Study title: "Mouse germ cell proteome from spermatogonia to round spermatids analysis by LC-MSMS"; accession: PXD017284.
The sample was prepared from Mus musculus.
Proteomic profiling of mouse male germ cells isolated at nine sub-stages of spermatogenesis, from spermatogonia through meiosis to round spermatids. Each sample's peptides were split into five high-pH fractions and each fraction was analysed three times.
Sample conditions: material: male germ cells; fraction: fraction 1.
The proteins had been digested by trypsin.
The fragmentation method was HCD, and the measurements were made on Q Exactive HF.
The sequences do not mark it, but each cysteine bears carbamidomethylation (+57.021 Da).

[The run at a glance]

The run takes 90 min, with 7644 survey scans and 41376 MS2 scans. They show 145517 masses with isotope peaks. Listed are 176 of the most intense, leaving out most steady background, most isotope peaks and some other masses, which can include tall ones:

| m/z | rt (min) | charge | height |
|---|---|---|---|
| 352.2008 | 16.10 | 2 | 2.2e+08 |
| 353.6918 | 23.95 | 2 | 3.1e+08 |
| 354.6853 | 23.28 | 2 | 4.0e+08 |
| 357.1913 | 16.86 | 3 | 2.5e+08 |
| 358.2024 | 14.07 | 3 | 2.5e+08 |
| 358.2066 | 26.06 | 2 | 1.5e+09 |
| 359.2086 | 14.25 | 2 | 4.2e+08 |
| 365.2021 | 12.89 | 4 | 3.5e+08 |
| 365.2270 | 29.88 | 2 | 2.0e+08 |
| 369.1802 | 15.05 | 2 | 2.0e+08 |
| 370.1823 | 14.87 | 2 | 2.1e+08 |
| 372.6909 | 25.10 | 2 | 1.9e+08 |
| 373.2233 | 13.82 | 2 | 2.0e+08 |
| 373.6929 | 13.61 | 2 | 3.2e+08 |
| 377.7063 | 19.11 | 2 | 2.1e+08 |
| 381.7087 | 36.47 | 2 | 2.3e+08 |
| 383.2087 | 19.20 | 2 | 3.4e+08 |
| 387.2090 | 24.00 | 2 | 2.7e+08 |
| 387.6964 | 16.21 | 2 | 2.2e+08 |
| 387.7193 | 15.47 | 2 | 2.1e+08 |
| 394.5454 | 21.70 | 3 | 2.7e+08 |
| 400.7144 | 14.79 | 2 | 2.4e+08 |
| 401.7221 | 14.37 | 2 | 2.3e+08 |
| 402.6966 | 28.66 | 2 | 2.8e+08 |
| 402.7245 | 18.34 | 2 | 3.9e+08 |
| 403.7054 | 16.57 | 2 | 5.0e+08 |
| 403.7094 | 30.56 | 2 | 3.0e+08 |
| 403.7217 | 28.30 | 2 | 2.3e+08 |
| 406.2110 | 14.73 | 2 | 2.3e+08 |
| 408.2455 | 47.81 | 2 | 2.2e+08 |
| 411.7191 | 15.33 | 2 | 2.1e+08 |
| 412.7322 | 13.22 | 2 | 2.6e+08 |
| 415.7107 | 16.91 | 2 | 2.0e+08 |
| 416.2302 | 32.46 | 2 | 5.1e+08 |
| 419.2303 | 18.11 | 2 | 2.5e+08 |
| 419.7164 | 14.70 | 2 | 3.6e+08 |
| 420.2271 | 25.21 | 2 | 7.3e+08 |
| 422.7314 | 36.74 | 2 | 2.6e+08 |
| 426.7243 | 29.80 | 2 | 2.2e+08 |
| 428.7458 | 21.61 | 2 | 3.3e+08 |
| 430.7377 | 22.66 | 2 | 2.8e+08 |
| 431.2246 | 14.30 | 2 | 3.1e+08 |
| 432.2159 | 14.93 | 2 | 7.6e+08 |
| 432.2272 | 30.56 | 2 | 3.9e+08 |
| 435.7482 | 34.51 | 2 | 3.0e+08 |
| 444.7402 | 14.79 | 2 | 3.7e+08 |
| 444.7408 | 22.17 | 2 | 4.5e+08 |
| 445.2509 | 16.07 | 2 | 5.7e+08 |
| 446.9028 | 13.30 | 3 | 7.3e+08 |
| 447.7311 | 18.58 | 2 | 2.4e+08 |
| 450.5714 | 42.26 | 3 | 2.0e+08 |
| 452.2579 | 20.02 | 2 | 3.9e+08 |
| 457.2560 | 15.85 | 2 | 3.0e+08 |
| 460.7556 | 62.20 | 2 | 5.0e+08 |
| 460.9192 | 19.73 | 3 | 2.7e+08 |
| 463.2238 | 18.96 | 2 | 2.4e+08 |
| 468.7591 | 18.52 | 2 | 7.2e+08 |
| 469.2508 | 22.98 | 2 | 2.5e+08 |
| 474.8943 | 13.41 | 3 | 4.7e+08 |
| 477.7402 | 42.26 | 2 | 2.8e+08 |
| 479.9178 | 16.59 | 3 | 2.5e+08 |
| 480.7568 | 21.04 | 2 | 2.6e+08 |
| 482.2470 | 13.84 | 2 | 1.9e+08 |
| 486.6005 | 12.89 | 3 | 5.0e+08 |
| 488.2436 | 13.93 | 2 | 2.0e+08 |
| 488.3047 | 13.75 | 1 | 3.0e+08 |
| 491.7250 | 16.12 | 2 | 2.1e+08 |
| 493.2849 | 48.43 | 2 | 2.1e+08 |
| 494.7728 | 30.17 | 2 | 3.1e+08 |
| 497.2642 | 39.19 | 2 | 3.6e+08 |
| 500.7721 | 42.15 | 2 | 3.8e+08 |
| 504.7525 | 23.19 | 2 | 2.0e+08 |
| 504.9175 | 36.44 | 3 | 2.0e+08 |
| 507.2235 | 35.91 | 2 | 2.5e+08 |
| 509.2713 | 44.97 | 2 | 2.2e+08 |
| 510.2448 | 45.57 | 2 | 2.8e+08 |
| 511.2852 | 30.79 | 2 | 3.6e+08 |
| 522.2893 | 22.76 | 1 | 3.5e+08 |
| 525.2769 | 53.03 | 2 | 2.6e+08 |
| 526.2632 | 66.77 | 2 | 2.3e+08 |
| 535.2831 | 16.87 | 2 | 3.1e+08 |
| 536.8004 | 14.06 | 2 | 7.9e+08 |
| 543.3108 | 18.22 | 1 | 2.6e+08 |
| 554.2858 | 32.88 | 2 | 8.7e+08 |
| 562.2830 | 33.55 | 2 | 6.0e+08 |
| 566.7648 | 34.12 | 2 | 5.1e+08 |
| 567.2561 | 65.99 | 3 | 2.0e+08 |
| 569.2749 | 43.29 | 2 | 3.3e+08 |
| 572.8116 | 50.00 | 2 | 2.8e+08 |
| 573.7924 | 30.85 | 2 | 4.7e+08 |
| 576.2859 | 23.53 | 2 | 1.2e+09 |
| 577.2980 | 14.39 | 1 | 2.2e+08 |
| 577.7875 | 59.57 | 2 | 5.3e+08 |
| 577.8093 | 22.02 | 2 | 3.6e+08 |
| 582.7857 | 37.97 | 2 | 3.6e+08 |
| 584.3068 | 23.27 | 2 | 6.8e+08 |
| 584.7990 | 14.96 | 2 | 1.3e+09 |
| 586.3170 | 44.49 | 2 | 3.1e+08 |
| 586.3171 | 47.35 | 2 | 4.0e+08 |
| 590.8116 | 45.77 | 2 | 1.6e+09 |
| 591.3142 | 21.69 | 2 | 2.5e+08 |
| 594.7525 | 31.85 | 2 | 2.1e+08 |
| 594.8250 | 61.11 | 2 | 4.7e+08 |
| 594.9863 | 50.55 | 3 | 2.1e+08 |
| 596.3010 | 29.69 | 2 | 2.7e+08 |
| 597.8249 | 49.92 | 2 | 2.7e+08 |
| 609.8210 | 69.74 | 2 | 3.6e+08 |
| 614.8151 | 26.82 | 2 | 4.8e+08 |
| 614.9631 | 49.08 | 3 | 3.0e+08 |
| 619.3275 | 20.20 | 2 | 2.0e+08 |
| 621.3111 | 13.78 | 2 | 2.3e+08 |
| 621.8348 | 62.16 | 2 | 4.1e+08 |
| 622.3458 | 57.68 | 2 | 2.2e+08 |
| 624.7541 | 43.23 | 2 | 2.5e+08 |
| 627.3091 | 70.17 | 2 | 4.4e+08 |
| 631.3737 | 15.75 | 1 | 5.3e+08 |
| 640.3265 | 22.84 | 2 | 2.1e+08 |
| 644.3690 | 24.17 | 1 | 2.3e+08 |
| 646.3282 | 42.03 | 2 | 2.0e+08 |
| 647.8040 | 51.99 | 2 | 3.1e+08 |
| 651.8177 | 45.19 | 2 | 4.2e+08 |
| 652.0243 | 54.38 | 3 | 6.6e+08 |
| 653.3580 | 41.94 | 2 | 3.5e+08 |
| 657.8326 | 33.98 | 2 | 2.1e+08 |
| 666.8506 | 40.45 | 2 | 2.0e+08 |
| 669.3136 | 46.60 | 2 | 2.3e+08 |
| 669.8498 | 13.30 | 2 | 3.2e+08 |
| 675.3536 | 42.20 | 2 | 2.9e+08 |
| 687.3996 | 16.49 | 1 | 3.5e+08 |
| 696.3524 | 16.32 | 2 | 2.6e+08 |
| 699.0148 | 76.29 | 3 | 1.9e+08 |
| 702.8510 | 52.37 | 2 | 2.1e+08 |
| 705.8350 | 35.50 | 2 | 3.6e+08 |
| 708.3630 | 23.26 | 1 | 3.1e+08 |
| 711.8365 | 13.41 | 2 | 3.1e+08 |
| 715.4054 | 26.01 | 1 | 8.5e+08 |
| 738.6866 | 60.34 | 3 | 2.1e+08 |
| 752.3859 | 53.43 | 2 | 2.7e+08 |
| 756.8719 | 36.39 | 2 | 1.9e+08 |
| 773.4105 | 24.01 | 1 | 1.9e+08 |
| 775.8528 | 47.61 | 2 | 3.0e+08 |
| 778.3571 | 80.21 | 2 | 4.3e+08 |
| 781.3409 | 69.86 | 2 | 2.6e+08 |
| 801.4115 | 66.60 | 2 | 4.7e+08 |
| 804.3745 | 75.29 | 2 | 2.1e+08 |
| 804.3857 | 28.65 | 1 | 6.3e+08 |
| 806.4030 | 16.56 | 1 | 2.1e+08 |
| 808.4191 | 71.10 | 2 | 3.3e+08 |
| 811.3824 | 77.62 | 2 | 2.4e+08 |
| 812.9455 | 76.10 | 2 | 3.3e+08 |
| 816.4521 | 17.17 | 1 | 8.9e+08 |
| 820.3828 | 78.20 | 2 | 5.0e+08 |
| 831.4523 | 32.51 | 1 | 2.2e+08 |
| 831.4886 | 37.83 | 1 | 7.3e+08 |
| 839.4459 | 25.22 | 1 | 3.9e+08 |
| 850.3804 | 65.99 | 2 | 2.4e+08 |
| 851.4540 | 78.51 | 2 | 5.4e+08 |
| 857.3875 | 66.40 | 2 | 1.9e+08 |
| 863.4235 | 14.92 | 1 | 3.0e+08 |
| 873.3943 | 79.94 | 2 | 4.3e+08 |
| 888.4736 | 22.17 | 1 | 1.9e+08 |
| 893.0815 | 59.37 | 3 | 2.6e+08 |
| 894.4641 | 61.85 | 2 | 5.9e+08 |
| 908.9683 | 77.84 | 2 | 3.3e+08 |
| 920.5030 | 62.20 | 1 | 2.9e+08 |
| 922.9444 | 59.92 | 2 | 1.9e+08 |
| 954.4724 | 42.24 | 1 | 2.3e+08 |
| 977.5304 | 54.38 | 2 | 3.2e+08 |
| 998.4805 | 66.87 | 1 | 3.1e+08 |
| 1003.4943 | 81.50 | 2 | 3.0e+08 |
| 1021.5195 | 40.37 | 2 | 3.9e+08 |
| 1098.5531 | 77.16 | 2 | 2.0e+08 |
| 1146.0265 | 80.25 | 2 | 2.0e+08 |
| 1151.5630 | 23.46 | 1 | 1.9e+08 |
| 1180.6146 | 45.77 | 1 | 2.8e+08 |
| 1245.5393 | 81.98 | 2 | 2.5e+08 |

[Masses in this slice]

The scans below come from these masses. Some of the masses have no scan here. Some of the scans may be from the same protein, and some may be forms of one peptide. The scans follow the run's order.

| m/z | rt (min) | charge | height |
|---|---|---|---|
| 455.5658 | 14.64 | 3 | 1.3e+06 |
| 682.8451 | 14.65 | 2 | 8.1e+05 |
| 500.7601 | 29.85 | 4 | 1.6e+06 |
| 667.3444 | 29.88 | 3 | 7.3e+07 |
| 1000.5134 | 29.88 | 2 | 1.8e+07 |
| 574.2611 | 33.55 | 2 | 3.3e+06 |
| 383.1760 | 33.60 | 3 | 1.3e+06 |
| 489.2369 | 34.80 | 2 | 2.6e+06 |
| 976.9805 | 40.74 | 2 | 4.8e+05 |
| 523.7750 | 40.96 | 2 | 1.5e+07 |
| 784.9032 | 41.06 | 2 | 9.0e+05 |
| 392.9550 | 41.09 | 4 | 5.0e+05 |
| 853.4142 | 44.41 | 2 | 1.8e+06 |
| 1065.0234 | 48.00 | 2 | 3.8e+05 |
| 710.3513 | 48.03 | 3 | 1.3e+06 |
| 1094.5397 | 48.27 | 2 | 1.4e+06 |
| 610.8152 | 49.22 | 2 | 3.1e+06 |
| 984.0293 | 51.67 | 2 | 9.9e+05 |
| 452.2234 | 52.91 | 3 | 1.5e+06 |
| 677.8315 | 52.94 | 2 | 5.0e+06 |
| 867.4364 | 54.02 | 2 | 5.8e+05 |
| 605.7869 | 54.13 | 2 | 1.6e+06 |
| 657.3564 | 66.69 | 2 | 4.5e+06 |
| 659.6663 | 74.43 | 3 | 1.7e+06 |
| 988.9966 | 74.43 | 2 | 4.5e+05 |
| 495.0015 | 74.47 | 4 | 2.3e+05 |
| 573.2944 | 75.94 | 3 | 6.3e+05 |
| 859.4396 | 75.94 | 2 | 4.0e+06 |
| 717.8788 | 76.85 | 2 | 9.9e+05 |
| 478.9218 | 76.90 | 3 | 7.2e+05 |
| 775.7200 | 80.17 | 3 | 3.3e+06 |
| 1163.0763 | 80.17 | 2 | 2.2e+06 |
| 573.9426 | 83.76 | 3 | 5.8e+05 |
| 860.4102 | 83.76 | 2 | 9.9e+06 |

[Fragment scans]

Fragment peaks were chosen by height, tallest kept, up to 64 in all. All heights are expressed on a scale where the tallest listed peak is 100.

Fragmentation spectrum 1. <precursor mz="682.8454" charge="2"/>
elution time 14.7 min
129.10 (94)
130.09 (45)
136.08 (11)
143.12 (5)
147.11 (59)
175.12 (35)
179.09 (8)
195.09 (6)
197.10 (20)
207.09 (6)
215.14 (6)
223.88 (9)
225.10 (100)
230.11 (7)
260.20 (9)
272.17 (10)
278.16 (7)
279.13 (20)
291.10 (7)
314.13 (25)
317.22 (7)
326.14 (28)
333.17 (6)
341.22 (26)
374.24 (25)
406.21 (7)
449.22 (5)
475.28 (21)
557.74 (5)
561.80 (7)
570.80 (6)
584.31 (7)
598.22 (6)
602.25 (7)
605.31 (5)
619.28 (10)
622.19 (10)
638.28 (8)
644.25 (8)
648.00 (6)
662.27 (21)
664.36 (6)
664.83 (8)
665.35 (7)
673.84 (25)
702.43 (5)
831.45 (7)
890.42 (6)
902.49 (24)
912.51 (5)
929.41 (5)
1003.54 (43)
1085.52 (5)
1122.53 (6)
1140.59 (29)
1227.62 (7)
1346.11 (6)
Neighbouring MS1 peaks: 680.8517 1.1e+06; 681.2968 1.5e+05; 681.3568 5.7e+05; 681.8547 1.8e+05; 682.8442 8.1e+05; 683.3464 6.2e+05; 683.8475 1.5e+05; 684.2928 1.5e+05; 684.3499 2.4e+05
ID: HSHTAEQVTGGIK 99%
Fragment ions:
- y1-H2O, 129.10
- y1-NH3, 130.09
- y1, 147.11
- a2, 197.10
- b2-H2O, 207.09
- b2, 225.10
- y2, 260.20
- y3, 317.22
- y4, 374.24
- y5, 475.28
- y11-H2O++, 561.80
- y11++, 570.80
- y12-H2O++, 605.31
- precursor-H2O++, 673.84
- y7, 702.43
- y8, 831.45
- b8, 890.42
- y9, 902.49
- y10, 1003.54
- y11, 1140.59
- y12, 1227.62

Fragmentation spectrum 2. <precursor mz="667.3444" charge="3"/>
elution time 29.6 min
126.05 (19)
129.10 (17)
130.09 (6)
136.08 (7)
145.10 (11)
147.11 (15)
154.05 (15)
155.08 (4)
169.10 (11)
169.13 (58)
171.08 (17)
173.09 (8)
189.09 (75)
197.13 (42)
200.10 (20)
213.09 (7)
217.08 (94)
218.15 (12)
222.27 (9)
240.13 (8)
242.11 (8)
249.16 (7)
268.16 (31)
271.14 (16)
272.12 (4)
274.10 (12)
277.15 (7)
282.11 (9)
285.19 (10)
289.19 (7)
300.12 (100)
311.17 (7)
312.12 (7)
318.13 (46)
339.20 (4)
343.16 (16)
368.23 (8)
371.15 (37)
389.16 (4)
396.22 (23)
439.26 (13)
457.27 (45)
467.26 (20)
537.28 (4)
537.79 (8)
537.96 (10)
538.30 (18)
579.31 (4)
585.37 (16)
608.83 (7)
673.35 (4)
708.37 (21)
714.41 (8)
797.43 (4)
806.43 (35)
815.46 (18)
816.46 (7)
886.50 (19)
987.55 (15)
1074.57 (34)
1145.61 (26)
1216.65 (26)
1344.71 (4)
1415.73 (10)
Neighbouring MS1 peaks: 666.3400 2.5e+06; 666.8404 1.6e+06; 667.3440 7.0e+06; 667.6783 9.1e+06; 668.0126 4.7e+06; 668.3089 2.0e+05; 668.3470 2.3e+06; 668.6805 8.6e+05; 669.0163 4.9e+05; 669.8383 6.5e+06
ID: SETAPVAQAASTATEKPAAAK 99%
Fragment ions:
- y1-H2O, 129.10
- y1-NH3, 130.09
- y3++, 145.10
- y1, 147.11
- int(TA-H2O), 155.08
- int(AP), 169.10
- int(PV-CO), 169.13
- int(TA), 173.09
- a2, 189.09
- int(PV), 197.13
- int(AQ), 200.10
- b2, 217.08
- y2, 218.15
- int(PAA), 240.13
- int(APV), 268.16
- int(AQA), 271.14
- y3, 289.19
- b3-H2O, 300.12
- int(PAAA), 311.17
- b3, 318.13
- int(APVA), 339.20
- int(KPAA), 368.23
- b4-H2O, 371.15
- b4, 389.16
- int(PVAQ), 396.22
- y5, 457.27
- int(PVAQA), 467.26
- y11++, 537.79
- int(PVAQAA), 538.30
- y6, 585.37
- y13++, 608.83
- y15++, 708.37
- y7, 714.41
- y17-H2O++, 797.43
- y17++, 806.43
- y8, 815.46
- y9, 886.50
- y10, 987.55
- y11, 1074.57
- y12, 1145.61
- y13, 1216.65
- y14, 1344.71
- y15, 1415.73

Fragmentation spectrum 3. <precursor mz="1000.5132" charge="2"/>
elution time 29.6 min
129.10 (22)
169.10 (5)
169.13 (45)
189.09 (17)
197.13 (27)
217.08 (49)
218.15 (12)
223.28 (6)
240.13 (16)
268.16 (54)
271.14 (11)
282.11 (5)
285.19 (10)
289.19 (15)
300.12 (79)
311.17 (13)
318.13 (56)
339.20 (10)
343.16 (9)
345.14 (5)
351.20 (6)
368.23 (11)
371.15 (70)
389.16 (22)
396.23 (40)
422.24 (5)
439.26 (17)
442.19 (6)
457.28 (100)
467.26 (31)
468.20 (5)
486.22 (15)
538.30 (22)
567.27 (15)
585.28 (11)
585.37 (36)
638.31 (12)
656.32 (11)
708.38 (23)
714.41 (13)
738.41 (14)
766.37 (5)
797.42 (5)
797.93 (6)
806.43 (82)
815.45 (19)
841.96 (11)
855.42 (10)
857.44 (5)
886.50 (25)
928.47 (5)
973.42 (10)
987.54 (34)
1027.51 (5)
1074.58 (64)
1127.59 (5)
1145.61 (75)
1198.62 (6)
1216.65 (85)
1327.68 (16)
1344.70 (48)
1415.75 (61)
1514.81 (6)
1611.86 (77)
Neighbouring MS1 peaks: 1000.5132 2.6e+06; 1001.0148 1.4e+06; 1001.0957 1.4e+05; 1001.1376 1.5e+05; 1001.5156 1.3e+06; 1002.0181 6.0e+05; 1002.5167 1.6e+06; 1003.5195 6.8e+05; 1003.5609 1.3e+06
The same neutral mass as scan 2, at another charge and at about the same time. The peaks in common include scan 2's y10, y11, y12, y13, y14, y15, y15++ and y17++.
ID: SETAPVAQAASTATEKPAAAK 99%
Fragment ions:
- y1-H2O, 129.10
- int(AP), 169.10
- int(PV-CO), 169.13
- a2, 189.09
- int(PV), 197.13
- b2, 217.08
- y2, 218.15
- int(PAA), 240.13
- int(APV), 268.16
- int(AQA), 271.14
- y3, 289.19
- b3-H2O, 300.12
- int(PAAA), 311.17
- b3, 318.13
- int(APVA), 339.20
- int(KPAA), 368.23
- b4-H2O, 371.15
- b4, 389.16
- int(PVAQ), 396.23
- y5, 457.28
- int(PVAQA), 467.26
- b5-H2O, 468.20
- b5, 486.22
- int(PVAQAA), 538.30
- b6-H2O, 567.27
- b6, 585.28
- y6, 585.37
- b7-H2O, 638.31
- b7, 656.32
- y15++, 708.38
- y7, 714.41
- b8-H2O, 766.37
- y17-H2O++, 797.42
- y17-NH3++, 797.93
- y17++, 806.43
- y8, 815.45
- y18++, 841.96
- b9, 855.42
- y9, 886.50
- y10, 987.54
- y11, 1074.58
- y12, 1145.61
- y13, 1216.65
- y14-NH3, 1327.68
- y14, 1344.70
- y15, 1415.75
- y16, 1514.81
- y17, 1611.86

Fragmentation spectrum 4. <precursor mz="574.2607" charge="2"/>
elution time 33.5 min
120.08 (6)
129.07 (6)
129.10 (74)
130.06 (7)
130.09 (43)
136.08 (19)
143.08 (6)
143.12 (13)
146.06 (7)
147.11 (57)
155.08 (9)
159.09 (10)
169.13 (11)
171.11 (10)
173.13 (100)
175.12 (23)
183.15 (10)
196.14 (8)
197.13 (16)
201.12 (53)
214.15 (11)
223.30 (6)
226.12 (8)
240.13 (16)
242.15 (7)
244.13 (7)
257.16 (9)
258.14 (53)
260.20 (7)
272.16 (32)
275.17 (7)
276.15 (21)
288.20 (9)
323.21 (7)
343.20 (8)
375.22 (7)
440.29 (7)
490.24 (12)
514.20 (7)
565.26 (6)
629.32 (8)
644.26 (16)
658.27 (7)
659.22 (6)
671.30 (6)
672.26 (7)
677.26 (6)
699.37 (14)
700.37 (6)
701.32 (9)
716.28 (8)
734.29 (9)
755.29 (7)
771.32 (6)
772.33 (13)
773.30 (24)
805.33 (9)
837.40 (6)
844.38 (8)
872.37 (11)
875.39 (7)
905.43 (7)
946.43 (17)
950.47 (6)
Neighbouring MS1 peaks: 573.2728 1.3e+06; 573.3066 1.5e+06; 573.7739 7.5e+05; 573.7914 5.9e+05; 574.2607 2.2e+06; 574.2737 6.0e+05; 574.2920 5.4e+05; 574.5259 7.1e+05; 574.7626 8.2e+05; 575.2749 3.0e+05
ID: SLAAAGYDVEK with an aluminium ion in place of three protons (+23.958 Da); the site is not settled 90%
Fragment ions:
- int(AG), 129.07
- y1-H2O, 129.10
- y1-NH3, 130.09
- Y immonium, 136.08
- int(AA), 143.08
- y1, 147.11
- a2, 173.13
- b2, 201.12
- y2-H2O, 258.14
- b3, 272.16
- y2, 276.15
- b4, 343.20
- y3, 375.22
- y4, 514.20
- precursor-H2O++, 565.26
- y6-H2O, 716.28
- y6, 734.29
- b8-H2O, 755.29
- b8, 773.30
- y7, 805.33
- a9, 844.38
- b9, 872.37

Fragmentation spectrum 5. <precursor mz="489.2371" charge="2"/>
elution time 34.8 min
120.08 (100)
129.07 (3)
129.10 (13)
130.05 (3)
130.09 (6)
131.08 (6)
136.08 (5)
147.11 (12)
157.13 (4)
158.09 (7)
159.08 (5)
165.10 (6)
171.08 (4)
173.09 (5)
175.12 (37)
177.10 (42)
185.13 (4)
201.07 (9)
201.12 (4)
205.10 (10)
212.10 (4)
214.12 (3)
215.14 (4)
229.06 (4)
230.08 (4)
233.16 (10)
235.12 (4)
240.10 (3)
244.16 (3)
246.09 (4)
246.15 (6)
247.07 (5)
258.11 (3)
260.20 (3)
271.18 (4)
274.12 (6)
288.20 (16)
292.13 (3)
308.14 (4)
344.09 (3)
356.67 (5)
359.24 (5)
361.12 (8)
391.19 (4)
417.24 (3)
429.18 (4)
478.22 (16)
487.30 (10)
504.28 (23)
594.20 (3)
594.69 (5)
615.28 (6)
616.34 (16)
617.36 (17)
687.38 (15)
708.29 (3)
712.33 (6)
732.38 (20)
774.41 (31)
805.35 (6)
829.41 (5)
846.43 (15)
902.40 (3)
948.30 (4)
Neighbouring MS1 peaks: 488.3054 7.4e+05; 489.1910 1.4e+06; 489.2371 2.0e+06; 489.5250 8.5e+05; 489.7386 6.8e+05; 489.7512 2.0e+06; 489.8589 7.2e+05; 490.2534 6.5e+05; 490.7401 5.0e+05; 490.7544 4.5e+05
ID: MNDLSEIR 99%
Fragment ions:
- y1-NH3, 158.09
- y1, 175.12
- b2-NH3, 229.06
- b2, 246.09
- y2-NH3, 271.18
- y2, 288.20
- b3-NH3, 344.09
- b3, 361.12
- y3, 417.24
- y4, 504.28
- y5, 617.36
- y6, 732.38
- y7-NH3, 829.41
- y7, 846.43

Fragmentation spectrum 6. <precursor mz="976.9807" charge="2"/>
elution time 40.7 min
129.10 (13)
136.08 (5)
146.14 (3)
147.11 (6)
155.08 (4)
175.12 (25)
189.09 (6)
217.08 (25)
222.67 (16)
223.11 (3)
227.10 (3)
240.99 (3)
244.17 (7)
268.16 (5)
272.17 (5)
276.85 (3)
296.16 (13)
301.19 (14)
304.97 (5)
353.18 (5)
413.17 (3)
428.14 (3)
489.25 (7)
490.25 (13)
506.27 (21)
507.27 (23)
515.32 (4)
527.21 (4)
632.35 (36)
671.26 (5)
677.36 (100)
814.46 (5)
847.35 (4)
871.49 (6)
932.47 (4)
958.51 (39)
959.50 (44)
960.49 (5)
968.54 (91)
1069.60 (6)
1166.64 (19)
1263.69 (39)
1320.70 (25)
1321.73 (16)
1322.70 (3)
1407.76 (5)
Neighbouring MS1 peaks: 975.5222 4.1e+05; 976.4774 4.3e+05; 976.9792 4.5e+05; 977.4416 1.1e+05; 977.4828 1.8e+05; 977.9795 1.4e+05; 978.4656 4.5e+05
ID: SEVDGGSGPPTPGPTTTLGPK via the M+1 peak 99%
Fragment ions:
- y1-H2O, 129.10
- y1, 147.11
- int(GP), 155.08
- a2, 189.09
- b2, 217.08
- y2, 244.17
- int(LGP), 268.16
- int(PPT), 296.16
- y3, 301.19
- int(GPPT), 353.18
- b4-H2O, 413.17
- y5, 515.32
- b6-H2O, 527.21
- y13++, 632.35
- b8-H2O, 671.26
- y8, 814.46
- y9, 871.49
- y10, 968.54
- y11, 1069.60
- y12, 1166.64
- y13, 1263.69
- y14, 1320.70
- y15, 1407.76

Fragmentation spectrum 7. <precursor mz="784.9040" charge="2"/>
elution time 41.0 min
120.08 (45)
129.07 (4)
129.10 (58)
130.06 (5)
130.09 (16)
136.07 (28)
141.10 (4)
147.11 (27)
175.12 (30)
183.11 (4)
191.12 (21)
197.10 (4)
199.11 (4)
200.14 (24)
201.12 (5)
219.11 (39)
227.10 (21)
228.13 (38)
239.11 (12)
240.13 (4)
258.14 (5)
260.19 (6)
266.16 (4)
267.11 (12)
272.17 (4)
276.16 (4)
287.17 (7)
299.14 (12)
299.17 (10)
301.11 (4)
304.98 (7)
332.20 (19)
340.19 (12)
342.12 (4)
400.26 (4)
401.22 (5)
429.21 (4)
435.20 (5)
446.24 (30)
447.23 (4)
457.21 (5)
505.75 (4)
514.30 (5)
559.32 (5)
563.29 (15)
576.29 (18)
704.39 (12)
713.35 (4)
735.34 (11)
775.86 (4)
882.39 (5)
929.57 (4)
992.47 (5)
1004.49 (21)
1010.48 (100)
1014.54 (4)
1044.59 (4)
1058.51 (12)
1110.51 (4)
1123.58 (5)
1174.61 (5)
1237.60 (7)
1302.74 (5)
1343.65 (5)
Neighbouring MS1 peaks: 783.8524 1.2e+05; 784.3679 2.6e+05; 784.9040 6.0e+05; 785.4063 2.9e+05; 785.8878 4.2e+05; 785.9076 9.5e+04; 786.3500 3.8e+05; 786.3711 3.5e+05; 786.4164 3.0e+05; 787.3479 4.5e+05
ID: FAINIPEAHKGDEK 99%
Fragment ions:
- F immonium, 120.08
- y1-H2O, 129.10
- y1-NH3, 130.09
- y1, 147.11
- a2, 191.12
- int(PE-CO), 199.11
- int(IN-CO), 200.14
- b2, 219.11
- int(PE), 227.10
- int(IN), 228.13
- y2-H2O, 258.14
- int(HK), 266.16
- y2, 276.16
- int(AIN), 299.17
- b3, 332.20
- int(IPE), 340.19
- b4-NH3, 429.21
- int(PEAH), 435.20
- b4, 446.24
- y8++, 457.21
- y9++, 505.75
- b5, 559.32
- int(PEAHK), 563.29
- y5, 576.29
- y6, 713.35
- y9-H2O, 992.47
- y9, 1010.48
- y10, 1123.58
- y11, 1237.60

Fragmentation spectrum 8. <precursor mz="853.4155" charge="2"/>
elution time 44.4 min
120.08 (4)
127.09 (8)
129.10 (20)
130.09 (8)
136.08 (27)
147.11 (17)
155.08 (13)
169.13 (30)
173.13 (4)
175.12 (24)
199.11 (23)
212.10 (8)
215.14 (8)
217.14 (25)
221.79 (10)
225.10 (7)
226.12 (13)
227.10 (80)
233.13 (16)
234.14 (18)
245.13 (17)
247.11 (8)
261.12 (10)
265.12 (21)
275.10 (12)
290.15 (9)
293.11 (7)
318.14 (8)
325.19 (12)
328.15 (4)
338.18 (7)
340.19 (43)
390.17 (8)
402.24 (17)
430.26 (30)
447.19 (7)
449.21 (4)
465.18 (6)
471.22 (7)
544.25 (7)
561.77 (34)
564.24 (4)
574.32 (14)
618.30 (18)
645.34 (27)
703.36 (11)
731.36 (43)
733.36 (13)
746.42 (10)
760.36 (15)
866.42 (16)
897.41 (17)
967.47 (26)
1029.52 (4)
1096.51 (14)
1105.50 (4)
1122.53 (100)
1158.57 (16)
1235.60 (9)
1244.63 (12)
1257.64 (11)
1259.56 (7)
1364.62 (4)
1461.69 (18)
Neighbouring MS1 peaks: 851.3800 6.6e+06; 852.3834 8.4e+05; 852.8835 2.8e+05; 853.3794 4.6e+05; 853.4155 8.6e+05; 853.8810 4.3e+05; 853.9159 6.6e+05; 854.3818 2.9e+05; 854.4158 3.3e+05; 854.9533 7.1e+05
ID: LMPELPQHDQDNLR 99%
Fragment ions:
- y1, 175.12
- a2, 217.14
- b2, 245.13
- int(PEL), 340.19
- y3, 402.24
- y7++, 449.21
- b4, 471.22
- y9++, 561.77
- y10++, 618.30
- y5, 645.34
- y12++, 731.36
- y6, 760.36
- y7, 897.41
- y9-NH3, 1105.50
- y9, 1122.53
- y10, 1235.60
- y12, 1461.69

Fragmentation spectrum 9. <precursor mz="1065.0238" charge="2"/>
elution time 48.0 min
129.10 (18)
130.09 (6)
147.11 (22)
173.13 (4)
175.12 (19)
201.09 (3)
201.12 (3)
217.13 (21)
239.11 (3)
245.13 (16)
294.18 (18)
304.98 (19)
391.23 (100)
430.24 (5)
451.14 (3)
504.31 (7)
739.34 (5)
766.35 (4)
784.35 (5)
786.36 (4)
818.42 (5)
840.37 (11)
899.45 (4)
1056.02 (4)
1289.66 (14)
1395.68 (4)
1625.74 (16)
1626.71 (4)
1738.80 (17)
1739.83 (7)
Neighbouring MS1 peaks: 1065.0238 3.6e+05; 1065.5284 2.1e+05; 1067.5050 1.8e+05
ID: SLQN(deam)GTHTPTQSTEAAIPFK 90%
Fragment ions:
- y1-H2O, 129.10
- y1-NH3, 130.09
- y1, 147.11
- a2, 173.13
- int(EA), 201.09
- b2, 201.12
- int(PF-CO), 217.13
- int(TH), 239.11
- int(PF), 245.13
- y2, 294.18
- y3, 391.23
- y4, 504.31
- b7, 739.34
- b8, 840.37
- precursor-H2O++, 1056.02
- y12, 1289.66
- b16, 1625.74
- b17, 1738.80

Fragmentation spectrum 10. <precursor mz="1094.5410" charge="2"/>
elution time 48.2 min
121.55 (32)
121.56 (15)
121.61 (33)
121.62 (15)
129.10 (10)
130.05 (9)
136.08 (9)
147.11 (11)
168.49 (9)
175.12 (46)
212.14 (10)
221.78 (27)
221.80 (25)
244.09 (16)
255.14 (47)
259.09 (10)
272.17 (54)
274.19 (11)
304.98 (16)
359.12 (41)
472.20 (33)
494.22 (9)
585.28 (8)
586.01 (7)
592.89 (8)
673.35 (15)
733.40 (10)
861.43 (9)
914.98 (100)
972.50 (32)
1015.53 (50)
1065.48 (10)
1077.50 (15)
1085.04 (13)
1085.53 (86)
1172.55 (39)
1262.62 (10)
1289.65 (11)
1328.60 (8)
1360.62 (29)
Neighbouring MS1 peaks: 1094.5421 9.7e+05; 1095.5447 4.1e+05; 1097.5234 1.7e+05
ID: NEDLLQESSRPGQAYQVPR via the M+1 peak 99%
Fragment ions:
- Y immonium, 136.08
- y1, 175.12
- b2, 244.09
- y2-NH3, 255.14
- y2, 272.17
- b3, 359.12
- b4, 472.20
- b5, 585.28
- y12++, 673.35
- y6, 733.40
- y16++, 914.98
- y17++, 972.50
- y9, 1015.53
- precursor-H2O++, 1085.04
- precursor-NH3++, 1085.53
- b10, 1172.55

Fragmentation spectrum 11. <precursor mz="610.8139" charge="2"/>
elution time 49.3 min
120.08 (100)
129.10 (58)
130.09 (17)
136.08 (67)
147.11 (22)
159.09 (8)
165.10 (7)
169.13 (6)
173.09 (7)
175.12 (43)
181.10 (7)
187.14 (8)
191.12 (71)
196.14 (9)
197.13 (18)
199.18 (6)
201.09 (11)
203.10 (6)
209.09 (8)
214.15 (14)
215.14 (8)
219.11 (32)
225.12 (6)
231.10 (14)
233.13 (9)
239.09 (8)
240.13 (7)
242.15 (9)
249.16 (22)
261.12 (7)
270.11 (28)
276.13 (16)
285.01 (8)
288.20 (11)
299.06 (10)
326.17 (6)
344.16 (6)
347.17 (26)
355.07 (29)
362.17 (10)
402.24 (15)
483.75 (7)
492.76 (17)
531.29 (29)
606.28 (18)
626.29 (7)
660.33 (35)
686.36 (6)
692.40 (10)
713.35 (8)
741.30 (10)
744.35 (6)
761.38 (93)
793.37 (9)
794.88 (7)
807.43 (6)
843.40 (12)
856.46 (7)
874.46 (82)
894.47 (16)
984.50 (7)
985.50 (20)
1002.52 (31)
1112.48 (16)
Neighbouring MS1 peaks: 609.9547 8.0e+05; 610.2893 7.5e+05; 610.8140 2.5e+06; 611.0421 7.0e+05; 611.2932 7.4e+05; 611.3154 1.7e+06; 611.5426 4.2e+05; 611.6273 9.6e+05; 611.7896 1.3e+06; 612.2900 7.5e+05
ID: AFQLTEENIR 99%
Fragment ions:
- F immonium, 120.08
- y1, 175.12
- int(LT-CO), 187.14
- a2, 191.12
- int(LT-H2O), 197.13
- int(TE-CO), 203.10
- int(QL-CO), 214.15
- int(LT), 215.14
- b2, 219.11
- int(TE), 231.10
- int(QL), 242.15
- int(FQ), 276.13
- y2, 288.20
- b3, 347.17
- y3, 402.24
- y8-H2O++, 492.76
- y4, 531.29
- y5, 660.33
- y6-NH3, 744.35
- y6, 761.38
- y7, 874.46
- y8-H2O, 984.50
- y8-NH3, 985.50
- y8, 1002.52

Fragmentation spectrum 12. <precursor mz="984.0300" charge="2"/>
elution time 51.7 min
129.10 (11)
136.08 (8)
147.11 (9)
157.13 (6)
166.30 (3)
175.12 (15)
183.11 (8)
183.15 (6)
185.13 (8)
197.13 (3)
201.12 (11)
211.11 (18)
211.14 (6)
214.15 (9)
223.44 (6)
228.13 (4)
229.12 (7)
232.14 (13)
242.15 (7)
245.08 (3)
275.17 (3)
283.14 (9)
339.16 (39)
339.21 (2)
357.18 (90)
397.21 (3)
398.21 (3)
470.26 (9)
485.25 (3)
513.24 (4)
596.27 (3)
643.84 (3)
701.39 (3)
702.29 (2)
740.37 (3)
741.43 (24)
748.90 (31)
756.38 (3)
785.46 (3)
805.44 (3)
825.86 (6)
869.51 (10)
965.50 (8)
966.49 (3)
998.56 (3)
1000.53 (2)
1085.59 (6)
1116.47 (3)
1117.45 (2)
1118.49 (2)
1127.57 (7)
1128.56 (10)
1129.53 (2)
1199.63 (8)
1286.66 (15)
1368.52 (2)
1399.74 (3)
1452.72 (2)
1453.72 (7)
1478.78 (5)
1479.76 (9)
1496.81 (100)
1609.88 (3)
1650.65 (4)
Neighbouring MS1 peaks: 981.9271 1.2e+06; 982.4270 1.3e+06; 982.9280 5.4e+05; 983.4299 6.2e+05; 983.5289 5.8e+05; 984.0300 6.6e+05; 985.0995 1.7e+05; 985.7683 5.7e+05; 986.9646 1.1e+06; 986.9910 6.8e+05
ID: EVQIPISNSEKPQELVR via the M+1 peak 99%
Fragment ions:
- y1, 175.12
- int(IP-CO), 183.15
- a2, 201.12
- b2-H2O, 211.11
- int(IP), 211.14
- int(QI-CO), 214.15
- int(VQ), 228.13
- b2, 229.12
- int(QI), 242.15
- b3-H2O, 339.16
- b3, 357.18
- b4, 470.26
- y11++, 643.84
- y6, 741.43
- y13++, 748.90
- y14++, 805.44
- y7, 869.51
- y8, 998.56
- y9, 1085.59
- y10, 1199.63
- y11, 1286.66
- y12, 1399.74
- y13-H2O, 1478.78
- y13-NH3, 1479.76
- y13, 1496.81
- y14, 1609.88

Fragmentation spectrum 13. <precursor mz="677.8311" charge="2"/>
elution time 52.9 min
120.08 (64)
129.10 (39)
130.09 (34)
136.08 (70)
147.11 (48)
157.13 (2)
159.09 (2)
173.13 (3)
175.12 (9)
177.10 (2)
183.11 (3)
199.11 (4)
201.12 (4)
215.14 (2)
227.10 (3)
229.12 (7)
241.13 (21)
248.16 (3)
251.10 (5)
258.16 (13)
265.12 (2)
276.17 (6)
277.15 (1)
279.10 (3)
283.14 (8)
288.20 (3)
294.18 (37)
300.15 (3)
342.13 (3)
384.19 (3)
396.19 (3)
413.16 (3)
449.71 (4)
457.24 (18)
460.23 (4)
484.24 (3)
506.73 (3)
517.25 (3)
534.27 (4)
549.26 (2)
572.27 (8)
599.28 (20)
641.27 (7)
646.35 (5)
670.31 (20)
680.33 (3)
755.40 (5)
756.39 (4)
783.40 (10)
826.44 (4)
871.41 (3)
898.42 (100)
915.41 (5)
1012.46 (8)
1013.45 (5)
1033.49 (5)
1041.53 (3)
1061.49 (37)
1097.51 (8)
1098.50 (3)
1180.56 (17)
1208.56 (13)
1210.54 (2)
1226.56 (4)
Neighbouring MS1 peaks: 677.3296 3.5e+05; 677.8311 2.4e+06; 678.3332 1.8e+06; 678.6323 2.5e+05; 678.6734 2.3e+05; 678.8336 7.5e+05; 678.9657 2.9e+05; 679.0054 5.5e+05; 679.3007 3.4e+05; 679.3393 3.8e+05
ID: TRPEDAIDYFK 99%
Fragment ions:
- F immonium, 120.08
- y1-H2O, 129.10
- y1-NH3, 130.09
- Y immonium, 136.08
- y1, 147.11
- int(PE-CO), 199.11
- int(ID-CO), 201.12
- int(PE), 227.10
- int(ID), 229.12
- b2-NH3, 241.13
- int(DY-CO), 251.10
- b2, 258.16
- y2-H2O, 276.17
- y2-NH3, 277.15
- int(DY), 279.10
- y2, 294.18
- int(DAI), 300.15
- int(PED), 342.13
- b8++, 449.71
- y3, 457.24
- b4, 484.24
- y9++, 549.26
- y4, 572.27
- b5, 599.28
- int(PEDAID), 641.27
- b6, 670.31
- a7, 755.40
- y6, 756.39
- b7, 783.40
- y7, 871.41
- b8, 898.42
- a9, 1033.49
- b9, 1061.49
- y9, 1097.51
- a10, 1180.56
- b10, 1208.56

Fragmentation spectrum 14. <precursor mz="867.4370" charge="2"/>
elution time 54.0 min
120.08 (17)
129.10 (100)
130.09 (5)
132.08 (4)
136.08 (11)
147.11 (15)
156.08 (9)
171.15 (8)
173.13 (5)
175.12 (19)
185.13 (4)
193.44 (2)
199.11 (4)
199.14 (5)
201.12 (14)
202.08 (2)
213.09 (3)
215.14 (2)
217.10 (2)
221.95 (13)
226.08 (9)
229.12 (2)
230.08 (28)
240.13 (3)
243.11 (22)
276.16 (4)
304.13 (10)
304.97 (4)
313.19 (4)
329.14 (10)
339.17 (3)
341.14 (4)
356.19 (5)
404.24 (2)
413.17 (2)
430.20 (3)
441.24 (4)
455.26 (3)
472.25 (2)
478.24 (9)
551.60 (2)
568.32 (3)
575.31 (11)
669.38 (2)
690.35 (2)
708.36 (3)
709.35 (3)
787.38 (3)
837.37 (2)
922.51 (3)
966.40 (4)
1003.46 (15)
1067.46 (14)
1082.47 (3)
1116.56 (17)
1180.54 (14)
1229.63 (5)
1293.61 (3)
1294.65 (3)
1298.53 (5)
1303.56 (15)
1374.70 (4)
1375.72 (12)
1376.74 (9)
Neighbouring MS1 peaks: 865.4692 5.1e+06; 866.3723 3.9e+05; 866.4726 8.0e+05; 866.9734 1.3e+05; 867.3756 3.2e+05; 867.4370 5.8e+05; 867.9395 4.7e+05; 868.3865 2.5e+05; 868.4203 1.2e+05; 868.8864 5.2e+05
ID: VVNQLLTEM(ox)DGLETR 99%
Fragment ions:
- a2, 171.15
- y1, 175.12
- b2, 199.14
- y2, 276.16
- b3, 313.19
- b4, 441.24
- y5, 575.31
- y6, 690.35
- y7, 837.37
- y8, 966.40
- y9-CH4SO, 1003.46
- y9, 1067.46
- y10, 1180.54
- y11-CH4SO, 1229.63
- y11, 1293.61

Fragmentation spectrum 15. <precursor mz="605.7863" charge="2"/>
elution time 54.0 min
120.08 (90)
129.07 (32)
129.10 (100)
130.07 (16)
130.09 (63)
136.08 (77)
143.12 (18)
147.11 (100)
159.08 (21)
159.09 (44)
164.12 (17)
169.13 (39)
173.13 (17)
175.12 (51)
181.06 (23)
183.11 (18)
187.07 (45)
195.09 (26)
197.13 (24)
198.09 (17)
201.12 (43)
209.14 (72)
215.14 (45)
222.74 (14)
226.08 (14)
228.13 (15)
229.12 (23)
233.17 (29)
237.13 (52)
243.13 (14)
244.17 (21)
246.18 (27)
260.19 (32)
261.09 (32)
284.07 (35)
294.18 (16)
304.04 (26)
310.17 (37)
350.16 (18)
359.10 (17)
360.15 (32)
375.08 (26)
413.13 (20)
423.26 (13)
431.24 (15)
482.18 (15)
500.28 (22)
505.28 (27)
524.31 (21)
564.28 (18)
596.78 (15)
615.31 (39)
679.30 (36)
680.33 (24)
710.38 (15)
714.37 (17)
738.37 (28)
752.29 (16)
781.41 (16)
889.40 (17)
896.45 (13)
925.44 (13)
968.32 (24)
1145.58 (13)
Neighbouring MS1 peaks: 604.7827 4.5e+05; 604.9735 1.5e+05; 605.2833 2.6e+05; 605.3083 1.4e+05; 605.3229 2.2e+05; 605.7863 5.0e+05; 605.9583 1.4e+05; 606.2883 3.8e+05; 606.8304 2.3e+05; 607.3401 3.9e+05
ID: QDADAWTLYK 99%
Fragment ions:
- y1-H2O, 129.10
- y1-NH3, 130.09
- Y immonium, 136.08
- y1, 147.11
- W immonium, 159.09
- b2-H2O, 226.08
- y2, 310.17
- b4-NH3, 413.13
- y3, 423.26
- y4, 524.31
- int(WTLY), 564.28
- precursor-H2O++, 596.78
- y5, 710.38
- y6, 781.41
- y7, 896.45

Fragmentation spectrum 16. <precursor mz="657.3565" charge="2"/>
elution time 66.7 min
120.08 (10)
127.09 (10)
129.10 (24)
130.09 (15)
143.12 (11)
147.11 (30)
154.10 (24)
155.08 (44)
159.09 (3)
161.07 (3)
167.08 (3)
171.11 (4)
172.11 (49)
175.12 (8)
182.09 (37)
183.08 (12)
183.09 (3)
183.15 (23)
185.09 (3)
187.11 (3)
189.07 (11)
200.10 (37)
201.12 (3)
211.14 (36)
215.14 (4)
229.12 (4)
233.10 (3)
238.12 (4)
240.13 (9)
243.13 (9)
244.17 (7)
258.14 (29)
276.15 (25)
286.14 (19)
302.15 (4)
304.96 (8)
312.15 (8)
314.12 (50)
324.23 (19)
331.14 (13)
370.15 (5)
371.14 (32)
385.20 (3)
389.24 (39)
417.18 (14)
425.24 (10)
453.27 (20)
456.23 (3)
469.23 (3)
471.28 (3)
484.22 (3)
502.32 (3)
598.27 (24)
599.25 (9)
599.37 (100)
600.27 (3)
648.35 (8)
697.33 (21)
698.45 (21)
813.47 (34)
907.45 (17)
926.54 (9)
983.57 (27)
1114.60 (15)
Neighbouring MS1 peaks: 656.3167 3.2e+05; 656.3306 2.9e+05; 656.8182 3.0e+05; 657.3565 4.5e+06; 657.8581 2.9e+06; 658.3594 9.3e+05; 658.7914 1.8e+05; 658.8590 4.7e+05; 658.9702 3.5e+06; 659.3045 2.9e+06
ID: QAMGLDVPIIEK 99%
Fragment ions:
- y1-H2O, 129.10
- y1-NH3, 130.09
- int(GL-CO), 143.12
- y1, 147.11
- int(MG-CO), 161.07
- int(GL), 171.11
- a2, 172.11
- b2-H2O, 182.09
- b2-NH3, 183.08
- b2-H2O iso1, 183.09
- int(PI-CO), 183.15
- int(MG), 189.07
- b2, 200.10
- int(LD-CO), 201.12
- int(PI), 211.14
- int(IE-CO), 215.14
- int(LD), 229.12
- int(IE), 243.13
- y2-H2O, 258.14
- y2, 276.15
- int(GLD), 286.14
- int(MGL), 302.15
- int(DVP), 312.15
- b3-NH3, 314.12
- int(PII), 324.23
- b3, 331.14
- b4-H2O, 370.15
- b4-NH3, 371.14
- y3, 389.24
- int(MGLD), 417.18
- int(LDVP), 425.24
- int(PIIE), 453.27
- b5-NH3, 484.22
- y4, 502.32
- b6-H2O, 598.27
- y5, 599.37
- precursor-H2O++, 648.35
- b7-H2O, 697.33
- y6, 698.45
- y7, 813.47
- y8, 926.54
- y9, 983.57

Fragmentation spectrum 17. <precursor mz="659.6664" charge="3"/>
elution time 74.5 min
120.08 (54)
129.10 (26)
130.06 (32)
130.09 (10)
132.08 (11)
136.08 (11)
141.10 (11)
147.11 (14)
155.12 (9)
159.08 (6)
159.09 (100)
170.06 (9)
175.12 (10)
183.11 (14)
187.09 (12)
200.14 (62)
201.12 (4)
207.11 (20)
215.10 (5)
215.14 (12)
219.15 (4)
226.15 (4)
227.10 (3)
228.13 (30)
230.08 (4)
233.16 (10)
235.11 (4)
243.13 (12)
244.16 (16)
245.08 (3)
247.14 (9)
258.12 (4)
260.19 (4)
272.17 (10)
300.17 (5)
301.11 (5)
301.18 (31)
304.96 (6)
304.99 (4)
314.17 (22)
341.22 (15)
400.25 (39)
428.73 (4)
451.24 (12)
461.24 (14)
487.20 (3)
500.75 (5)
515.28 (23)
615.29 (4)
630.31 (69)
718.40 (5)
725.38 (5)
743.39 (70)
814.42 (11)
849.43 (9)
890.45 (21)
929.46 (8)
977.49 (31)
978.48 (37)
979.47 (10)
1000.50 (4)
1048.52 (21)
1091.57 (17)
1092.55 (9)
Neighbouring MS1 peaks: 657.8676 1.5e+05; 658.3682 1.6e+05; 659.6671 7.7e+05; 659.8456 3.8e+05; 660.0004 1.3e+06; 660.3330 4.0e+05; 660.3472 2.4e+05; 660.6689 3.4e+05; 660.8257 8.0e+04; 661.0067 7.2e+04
ID: KKEDELWASFLN(deam)DVGPK 98%
Fragment ions:
- F immonium, 120.08
- b2++, 129.10
- y1-NH3, 130.09
- y1, 147.11
- int(AS), 159.08
- W immonium, 159.09
- int(SF-CO), 207.11
- int(DV), 215.10
- int(EL-CO), 215.14
- y2-H2O, 226.15
- int(SF), 235.11
- int(EL), 243.13
- y2, 244.16
- int(ED), 245.08
- int(WA), 258.12
- int(LW-CO), 272.17
- int(LW), 300.17
- y3, 301.18
- y4, 400.25
- int(EDEL), 487.20
- b8++, 500.75
- y5, 515.28
- b5, 630.31
- b6-H2O, 725.38
- b6, 743.39
- y8, 890.45
- b7, 929.46
- y9, 977.49
- y9 iso1, 978.48
- b8, 1000.50
- y10, 1048.52

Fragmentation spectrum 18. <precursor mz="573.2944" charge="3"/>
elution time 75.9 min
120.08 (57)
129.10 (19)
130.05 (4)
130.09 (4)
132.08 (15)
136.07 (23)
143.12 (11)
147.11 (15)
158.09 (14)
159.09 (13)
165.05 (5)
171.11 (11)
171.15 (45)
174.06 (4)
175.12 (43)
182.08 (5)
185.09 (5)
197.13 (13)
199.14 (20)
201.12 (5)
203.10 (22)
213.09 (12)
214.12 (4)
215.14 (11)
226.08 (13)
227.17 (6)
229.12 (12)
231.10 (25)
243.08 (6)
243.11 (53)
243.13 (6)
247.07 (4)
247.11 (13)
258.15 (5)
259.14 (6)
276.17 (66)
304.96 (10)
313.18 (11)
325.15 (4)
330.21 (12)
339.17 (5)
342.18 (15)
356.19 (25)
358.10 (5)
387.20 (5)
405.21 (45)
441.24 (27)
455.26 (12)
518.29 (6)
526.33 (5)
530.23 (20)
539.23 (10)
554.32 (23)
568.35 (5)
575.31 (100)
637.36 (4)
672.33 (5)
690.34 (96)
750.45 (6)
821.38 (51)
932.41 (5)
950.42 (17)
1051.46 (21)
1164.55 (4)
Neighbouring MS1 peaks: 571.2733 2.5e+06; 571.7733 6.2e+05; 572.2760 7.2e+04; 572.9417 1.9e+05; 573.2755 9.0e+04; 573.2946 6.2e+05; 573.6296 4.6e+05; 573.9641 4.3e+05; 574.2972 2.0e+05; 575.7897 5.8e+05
Against scan 14, the neutral mass is about 16.00 Da lighter. The peaks in common include scan 14's b2, b3, b4, y1, y2, y5 and y6. Shifted by that mass: scan 14's y7 to 821.38, y8 to 950.42, y9 to 1051.46, y10 to 1164.55.
ID: VVNQLLTEMDGLETR 99%
Fragment ions:
- int(GL-CO), 143.12
- y1-NH3, 158.09
- int(GL), 171.11
- a2, 171.15
- y1, 175.12
- int(LT-H2O), 197.13
- b2, 199.14
- int(TE-CO), 203.10
- int(TE-H2O), 213.09
- int(VN), 214.12
- int(LT), 215.14
- int(LL), 227.17
- int(TE), 231.10
- int(NQ), 243.11
- int(LE), 243.13
- int(MD), 247.07
- y2-NH3, 259.14
- y2, 276.17
- b3, 313.18
- int(VNQ), 342.18
- int(NQL), 356.19
- y3-H2O, 387.20
- y3, 405.21
- b4, 441.24
- int(VNQL), 455.26
- y4, 518.29
- a5, 526.33
- b5, 554.32
- y5, 575.31
- y6-H2O, 672.33
- y6, 690.34
- b7-H2O, 750.45
- y7, 821.38
- y8-H2O, 932.41
- y8, 950.42
- y9, 1051.46
- y10, 1164.55

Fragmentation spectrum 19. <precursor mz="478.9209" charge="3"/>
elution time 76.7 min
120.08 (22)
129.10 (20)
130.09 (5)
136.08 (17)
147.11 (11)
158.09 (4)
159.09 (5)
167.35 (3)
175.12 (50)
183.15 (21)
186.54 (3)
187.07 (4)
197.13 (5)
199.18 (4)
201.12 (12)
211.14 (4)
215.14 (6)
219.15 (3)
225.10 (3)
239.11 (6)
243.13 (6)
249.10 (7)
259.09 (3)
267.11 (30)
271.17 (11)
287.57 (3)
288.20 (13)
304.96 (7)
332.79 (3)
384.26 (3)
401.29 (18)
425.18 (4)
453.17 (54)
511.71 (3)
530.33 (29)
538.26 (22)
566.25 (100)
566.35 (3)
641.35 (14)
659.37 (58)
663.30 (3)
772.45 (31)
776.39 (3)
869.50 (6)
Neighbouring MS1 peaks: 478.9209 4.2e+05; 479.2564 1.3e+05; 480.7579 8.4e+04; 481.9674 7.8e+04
ID: HEGELPLEELLR 99%
Fragment ions:
- y1-NH3, 158.09
- y1, 175.12
- int(LP-CO), 183.15
- int(EG), 187.07
- int(LP), 211.14
- int(EL-CO), 215.14
- a2, 239.11
- int(EL), 243.13
- b2-H2O, 249.10
- int(EE), 259.09
- b2, 267.11
- y2-NH3, 271.17
- y2, 288.20
- y3-NH3, 384.26
- y3, 401.29
- a4, 425.18
- b4, 453.17
- y4, 530.33
- a5, 538.26
- b5, 566.25
- y5-H2O, 641.35
- y5, 659.37
- b6, 663.30
- y6, 772.45
- b7, 776.39
- y7, 869.50

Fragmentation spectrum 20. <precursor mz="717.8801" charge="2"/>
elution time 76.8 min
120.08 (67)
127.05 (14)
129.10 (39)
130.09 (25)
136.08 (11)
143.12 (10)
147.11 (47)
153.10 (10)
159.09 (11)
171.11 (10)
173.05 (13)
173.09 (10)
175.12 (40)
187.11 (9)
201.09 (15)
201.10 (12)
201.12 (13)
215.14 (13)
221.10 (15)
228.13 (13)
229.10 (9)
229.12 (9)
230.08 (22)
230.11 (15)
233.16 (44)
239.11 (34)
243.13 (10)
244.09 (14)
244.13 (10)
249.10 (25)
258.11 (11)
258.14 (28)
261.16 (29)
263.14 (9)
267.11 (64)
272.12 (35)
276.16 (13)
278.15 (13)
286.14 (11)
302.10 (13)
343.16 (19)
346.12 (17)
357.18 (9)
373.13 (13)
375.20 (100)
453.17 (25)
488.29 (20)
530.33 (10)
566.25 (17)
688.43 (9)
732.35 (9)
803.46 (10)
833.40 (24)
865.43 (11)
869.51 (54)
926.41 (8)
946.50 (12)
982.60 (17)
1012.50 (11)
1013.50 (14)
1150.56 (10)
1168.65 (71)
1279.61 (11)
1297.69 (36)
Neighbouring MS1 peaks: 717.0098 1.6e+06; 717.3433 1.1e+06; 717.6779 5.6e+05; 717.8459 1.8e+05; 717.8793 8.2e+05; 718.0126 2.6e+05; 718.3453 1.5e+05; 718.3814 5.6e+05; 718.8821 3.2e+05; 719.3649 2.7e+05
The same neutral mass as scan 19, in a different charge state and at about the same time. Shared peaks include that scan's b2, b4, b5, y1, y4 and y7.
ID: HEGELPLEELLR 99%
Fragment ions:
- y1, 175.12
- a2, 239.11
- b2-H2O, 249.10
- b2, 267.11
- b4, 453.17
- y4, 530.33
- b5, 566.25
- y7, 869.51
- y8, 982.60
- y10, 1168.65
- y11, 1297.69

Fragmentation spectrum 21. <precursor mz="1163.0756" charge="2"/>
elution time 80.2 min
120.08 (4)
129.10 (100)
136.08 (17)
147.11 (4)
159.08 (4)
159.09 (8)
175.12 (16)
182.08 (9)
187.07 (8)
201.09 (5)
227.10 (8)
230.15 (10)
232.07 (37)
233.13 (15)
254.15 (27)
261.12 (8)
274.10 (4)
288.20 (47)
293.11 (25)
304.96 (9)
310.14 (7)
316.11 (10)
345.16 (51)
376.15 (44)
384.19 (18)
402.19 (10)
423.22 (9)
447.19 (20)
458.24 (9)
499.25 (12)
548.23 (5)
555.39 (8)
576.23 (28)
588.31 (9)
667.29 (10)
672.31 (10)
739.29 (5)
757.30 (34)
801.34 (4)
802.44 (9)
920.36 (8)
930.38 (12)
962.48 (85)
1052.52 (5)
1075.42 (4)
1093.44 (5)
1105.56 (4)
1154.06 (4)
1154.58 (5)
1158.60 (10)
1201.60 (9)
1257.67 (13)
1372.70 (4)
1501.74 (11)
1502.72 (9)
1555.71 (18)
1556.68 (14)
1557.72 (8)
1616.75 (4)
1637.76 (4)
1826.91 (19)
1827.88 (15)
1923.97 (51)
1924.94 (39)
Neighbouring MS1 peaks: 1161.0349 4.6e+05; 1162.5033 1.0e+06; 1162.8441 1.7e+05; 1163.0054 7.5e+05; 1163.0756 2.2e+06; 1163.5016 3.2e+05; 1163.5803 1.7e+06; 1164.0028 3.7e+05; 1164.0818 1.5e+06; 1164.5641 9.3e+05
ID: N(deam)GTKPPLDEDVNLETIANDLR 98%
Fragment ions:
- y1, 175.12
- b3, 274.10
- y2, 288.20
- b4-H2O, 384.19
- b4, 402.19
- int(PPLD), 423.22
- b5, 499.25
- y5, 588.31
- int(PPLDED), 667.29
- y7, 802.44
- y17++, 962.48
- y20++, 1105.56
- precursor-H2O++, 1154.06
- precursor-NH3++, 1154.58
- y10, 1158.60
- y11, 1257.67
- y12, 1372.70
- y13, 1501.74
- y14, 1616.75
- y16, 1826.91
- y17, 1923.97

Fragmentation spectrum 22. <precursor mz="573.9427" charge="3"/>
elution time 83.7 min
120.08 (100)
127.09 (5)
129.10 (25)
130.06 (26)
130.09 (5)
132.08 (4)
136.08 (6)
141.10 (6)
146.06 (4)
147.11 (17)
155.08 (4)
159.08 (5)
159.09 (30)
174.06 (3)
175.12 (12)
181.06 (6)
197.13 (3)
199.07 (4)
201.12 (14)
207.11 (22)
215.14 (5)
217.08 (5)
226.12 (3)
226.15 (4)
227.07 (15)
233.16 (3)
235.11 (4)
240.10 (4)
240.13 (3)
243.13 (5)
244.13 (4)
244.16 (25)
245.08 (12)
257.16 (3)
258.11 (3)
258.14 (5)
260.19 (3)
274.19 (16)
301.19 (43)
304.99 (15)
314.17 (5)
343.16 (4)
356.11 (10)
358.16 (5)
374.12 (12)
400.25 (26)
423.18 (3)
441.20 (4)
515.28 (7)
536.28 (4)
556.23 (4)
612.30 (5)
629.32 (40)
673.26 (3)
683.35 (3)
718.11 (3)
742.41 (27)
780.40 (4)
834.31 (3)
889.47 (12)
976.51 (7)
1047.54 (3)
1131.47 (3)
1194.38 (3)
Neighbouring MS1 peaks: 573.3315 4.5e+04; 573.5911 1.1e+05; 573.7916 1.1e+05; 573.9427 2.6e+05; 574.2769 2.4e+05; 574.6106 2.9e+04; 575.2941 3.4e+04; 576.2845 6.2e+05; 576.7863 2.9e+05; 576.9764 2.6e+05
Compared with scan 17, the neutral mass is about 257.17 Da lighter. Shared peaks include that scan's y1, y2, y3, y4 and y5.
ID: EDELWASFLNDVGPK 99%
Fragment ions:
- F immonium, 120.08
- int(GP-CO), 127.09
- y1-H2O, 129.10
- y1-NH3, 130.09
- y1, 147.11
- int(GP), 155.08
- int(AS), 159.08
- W immonium, 159.09
- int(SF-CO), 207.11
- int(EL-CO), 215.14
- a2, 217.08
- y2-H2O, 226.15
- b2-H2O, 227.07
- int(SF), 235.11
- int(EL), 243.13
- y2, 244.16
- b2, 245.08
- y5++, 258.14
- y3, 301.19
- int(LND), 343.16
- b3-H2O, 356.11
- int(DEL), 358.16
- b3, 374.12
- y4, 400.25
- y5, 515.28
- y6-NH3, 612.30
- y6, 629.32
- y7, 742.41
- y8, 889.47
- y9, 976.51
- y10, 1047.54

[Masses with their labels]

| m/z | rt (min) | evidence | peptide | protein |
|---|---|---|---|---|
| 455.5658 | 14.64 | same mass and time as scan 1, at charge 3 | HSHTAEQVTGGIK | Pafah1b3 |
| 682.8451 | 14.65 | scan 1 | HSHTAEQVTGGIK | Pafah1b3 |
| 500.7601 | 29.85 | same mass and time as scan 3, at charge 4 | SETAPVAQAASTATEKPAAAK | H1-1 |
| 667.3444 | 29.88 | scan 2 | SETAPVAQAASTATEKPAAAK | H1-1 |
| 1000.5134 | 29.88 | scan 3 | SETAPVAQAASTATEKPAAAK | H1-1 |
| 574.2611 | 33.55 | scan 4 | SLAAAGYDVEK with an aluminium ion in place of three protons (+23.958 Da) (unlocalised) | H1-1 |
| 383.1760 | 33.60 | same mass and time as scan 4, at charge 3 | SLAAAGYDVEK and an aluminium ion in place of three protons (+23.958 Da), position not fixed by the fragments | H1-1 |
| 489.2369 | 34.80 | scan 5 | MNDLSEIR | Inpp5f |
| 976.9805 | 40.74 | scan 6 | SEVDGGSGPPTPGPTTTLGPK via the M+1 peak | Srcap |
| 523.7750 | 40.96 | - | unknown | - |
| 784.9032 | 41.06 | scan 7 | FAINIPEAHKGDEK | Ltn1 |
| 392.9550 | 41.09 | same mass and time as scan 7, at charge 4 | FAINIPEAHKGDEK | Ltn1 |
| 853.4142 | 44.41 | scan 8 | LMPELPQHDQDNLR | Ltn1 |
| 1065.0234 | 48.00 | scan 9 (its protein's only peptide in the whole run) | SLQN(deam)GTHTPTQSTEAAIPFK | Mtpap (rests on one peptide) |
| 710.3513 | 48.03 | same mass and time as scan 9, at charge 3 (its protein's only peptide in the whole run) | SLQN(deam)GTHTPTQSTEAAIPFK | Mtpap (rests on one peptide) |
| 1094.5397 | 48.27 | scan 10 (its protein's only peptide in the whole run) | NEDLLQESSRPGQAYQVPR via the M+1 peak | Nsun5 (rests on one peptide) |
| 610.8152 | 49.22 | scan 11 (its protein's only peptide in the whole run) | AFQLTEENIR | Mtpap (rests on one peptide) |
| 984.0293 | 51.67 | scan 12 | EVQIPISNSEKPQELVR via the M+1 peak | Srcap |
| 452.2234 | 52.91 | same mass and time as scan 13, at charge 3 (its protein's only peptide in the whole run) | TRPEDAIDYFK | Nsun5 (rests on one peptide) |
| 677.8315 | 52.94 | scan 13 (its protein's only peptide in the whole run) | TRPEDAIDYFK | Nsun5 (rests on one peptide) |
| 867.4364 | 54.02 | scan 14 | VVNQLLTEM(ox)DGLETR | Nvl |
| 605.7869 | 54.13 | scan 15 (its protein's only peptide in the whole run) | QDADAWTLYK | Smg5 (rests on one peptide) |
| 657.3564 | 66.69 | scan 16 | QAMGLDVPIIEK | Inpp5f |
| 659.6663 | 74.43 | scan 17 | KKEDELWASFLN(deam)DVGPK | Cfdp1 |
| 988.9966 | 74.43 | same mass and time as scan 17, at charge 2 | KKEDELWASFLN(deam)DVGPK | Cfdp1 |
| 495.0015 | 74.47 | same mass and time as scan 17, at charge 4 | KKEDELWASFLN(deam)DVGPK | Cfdp1 |
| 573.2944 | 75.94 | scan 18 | VVNQLLTEMDGLETR | Nvl |
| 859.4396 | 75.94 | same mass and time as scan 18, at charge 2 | VVNQLLTEMDGLETR | Nvl |
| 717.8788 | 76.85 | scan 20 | HEGELPLEELLR | Srcap |
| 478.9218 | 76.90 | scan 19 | HEGELPLEELLR | Srcap |
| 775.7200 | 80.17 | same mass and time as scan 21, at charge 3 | N(deam)GTKPPLDEDVNLETIANDLR | Nvl |
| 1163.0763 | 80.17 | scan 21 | N(deam)GTKPPLDEDVNLETIANDLR | Nvl |
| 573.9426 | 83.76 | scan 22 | EDELWASFLNDVGPK | Cfdp1 |
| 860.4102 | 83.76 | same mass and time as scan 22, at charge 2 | EDELWASFLNDVGPK | Cfdp1 |

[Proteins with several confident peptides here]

- Scans 2, 3 and 4: 2 peptides of Histone H1.1 (H1-1, P43275). These scans cover residues 2-22 and 67-77 of its 213 residues.
- Scans 5 and 16: 2 peptides of Phosphatidylinositide phosphatase SAC2 (Inpp5f, Q8CDA1). These scans cover residues 735-746 and 972-979 of its 1132 residues.
- Scans 6, 12, 19 and 20: 3 peptides of Snf2-related CREBBP activator protein (Srcap, A0A087WQ44). These scans cover residues 326-337, 573-593 and 2725-2741 of its 3271 residues.
- Scans 7 and 8: 2 peptides of E3 ubiquitin-protein ligase listerin (Ltn1, Q6A009). These scans cover residues 541-554 and 1409-1422 of its 1767 residues.
- Scans 9 and 11: 2 peptides of Poly(A) RNA polymerase, mitochondrial (Mtpap, Q9D0D3). These scans cover residues 126-145 and 199-208 of its 585 residues.
- Scans 10 and 13: 2 peptides of 28S rRNA (cytosine-C(5))-methyltransferase (Nsun5, Q8K4F6). These scans cover residues 118-136 and 145-155 of its 465 residues.
- Scans 14, 18 and 21: 2 peptides of Nuclear valosin-containing protein-like (Nvl, Q9DBY8). These scans cover residues 700-714 and 763-783 of its 855 residues.
- Scans 17 and 22: 2 peptides of Craniofacial development protein 1 (Cfdp1, O88271). These scans cover residues 104-120 of its 295 residues.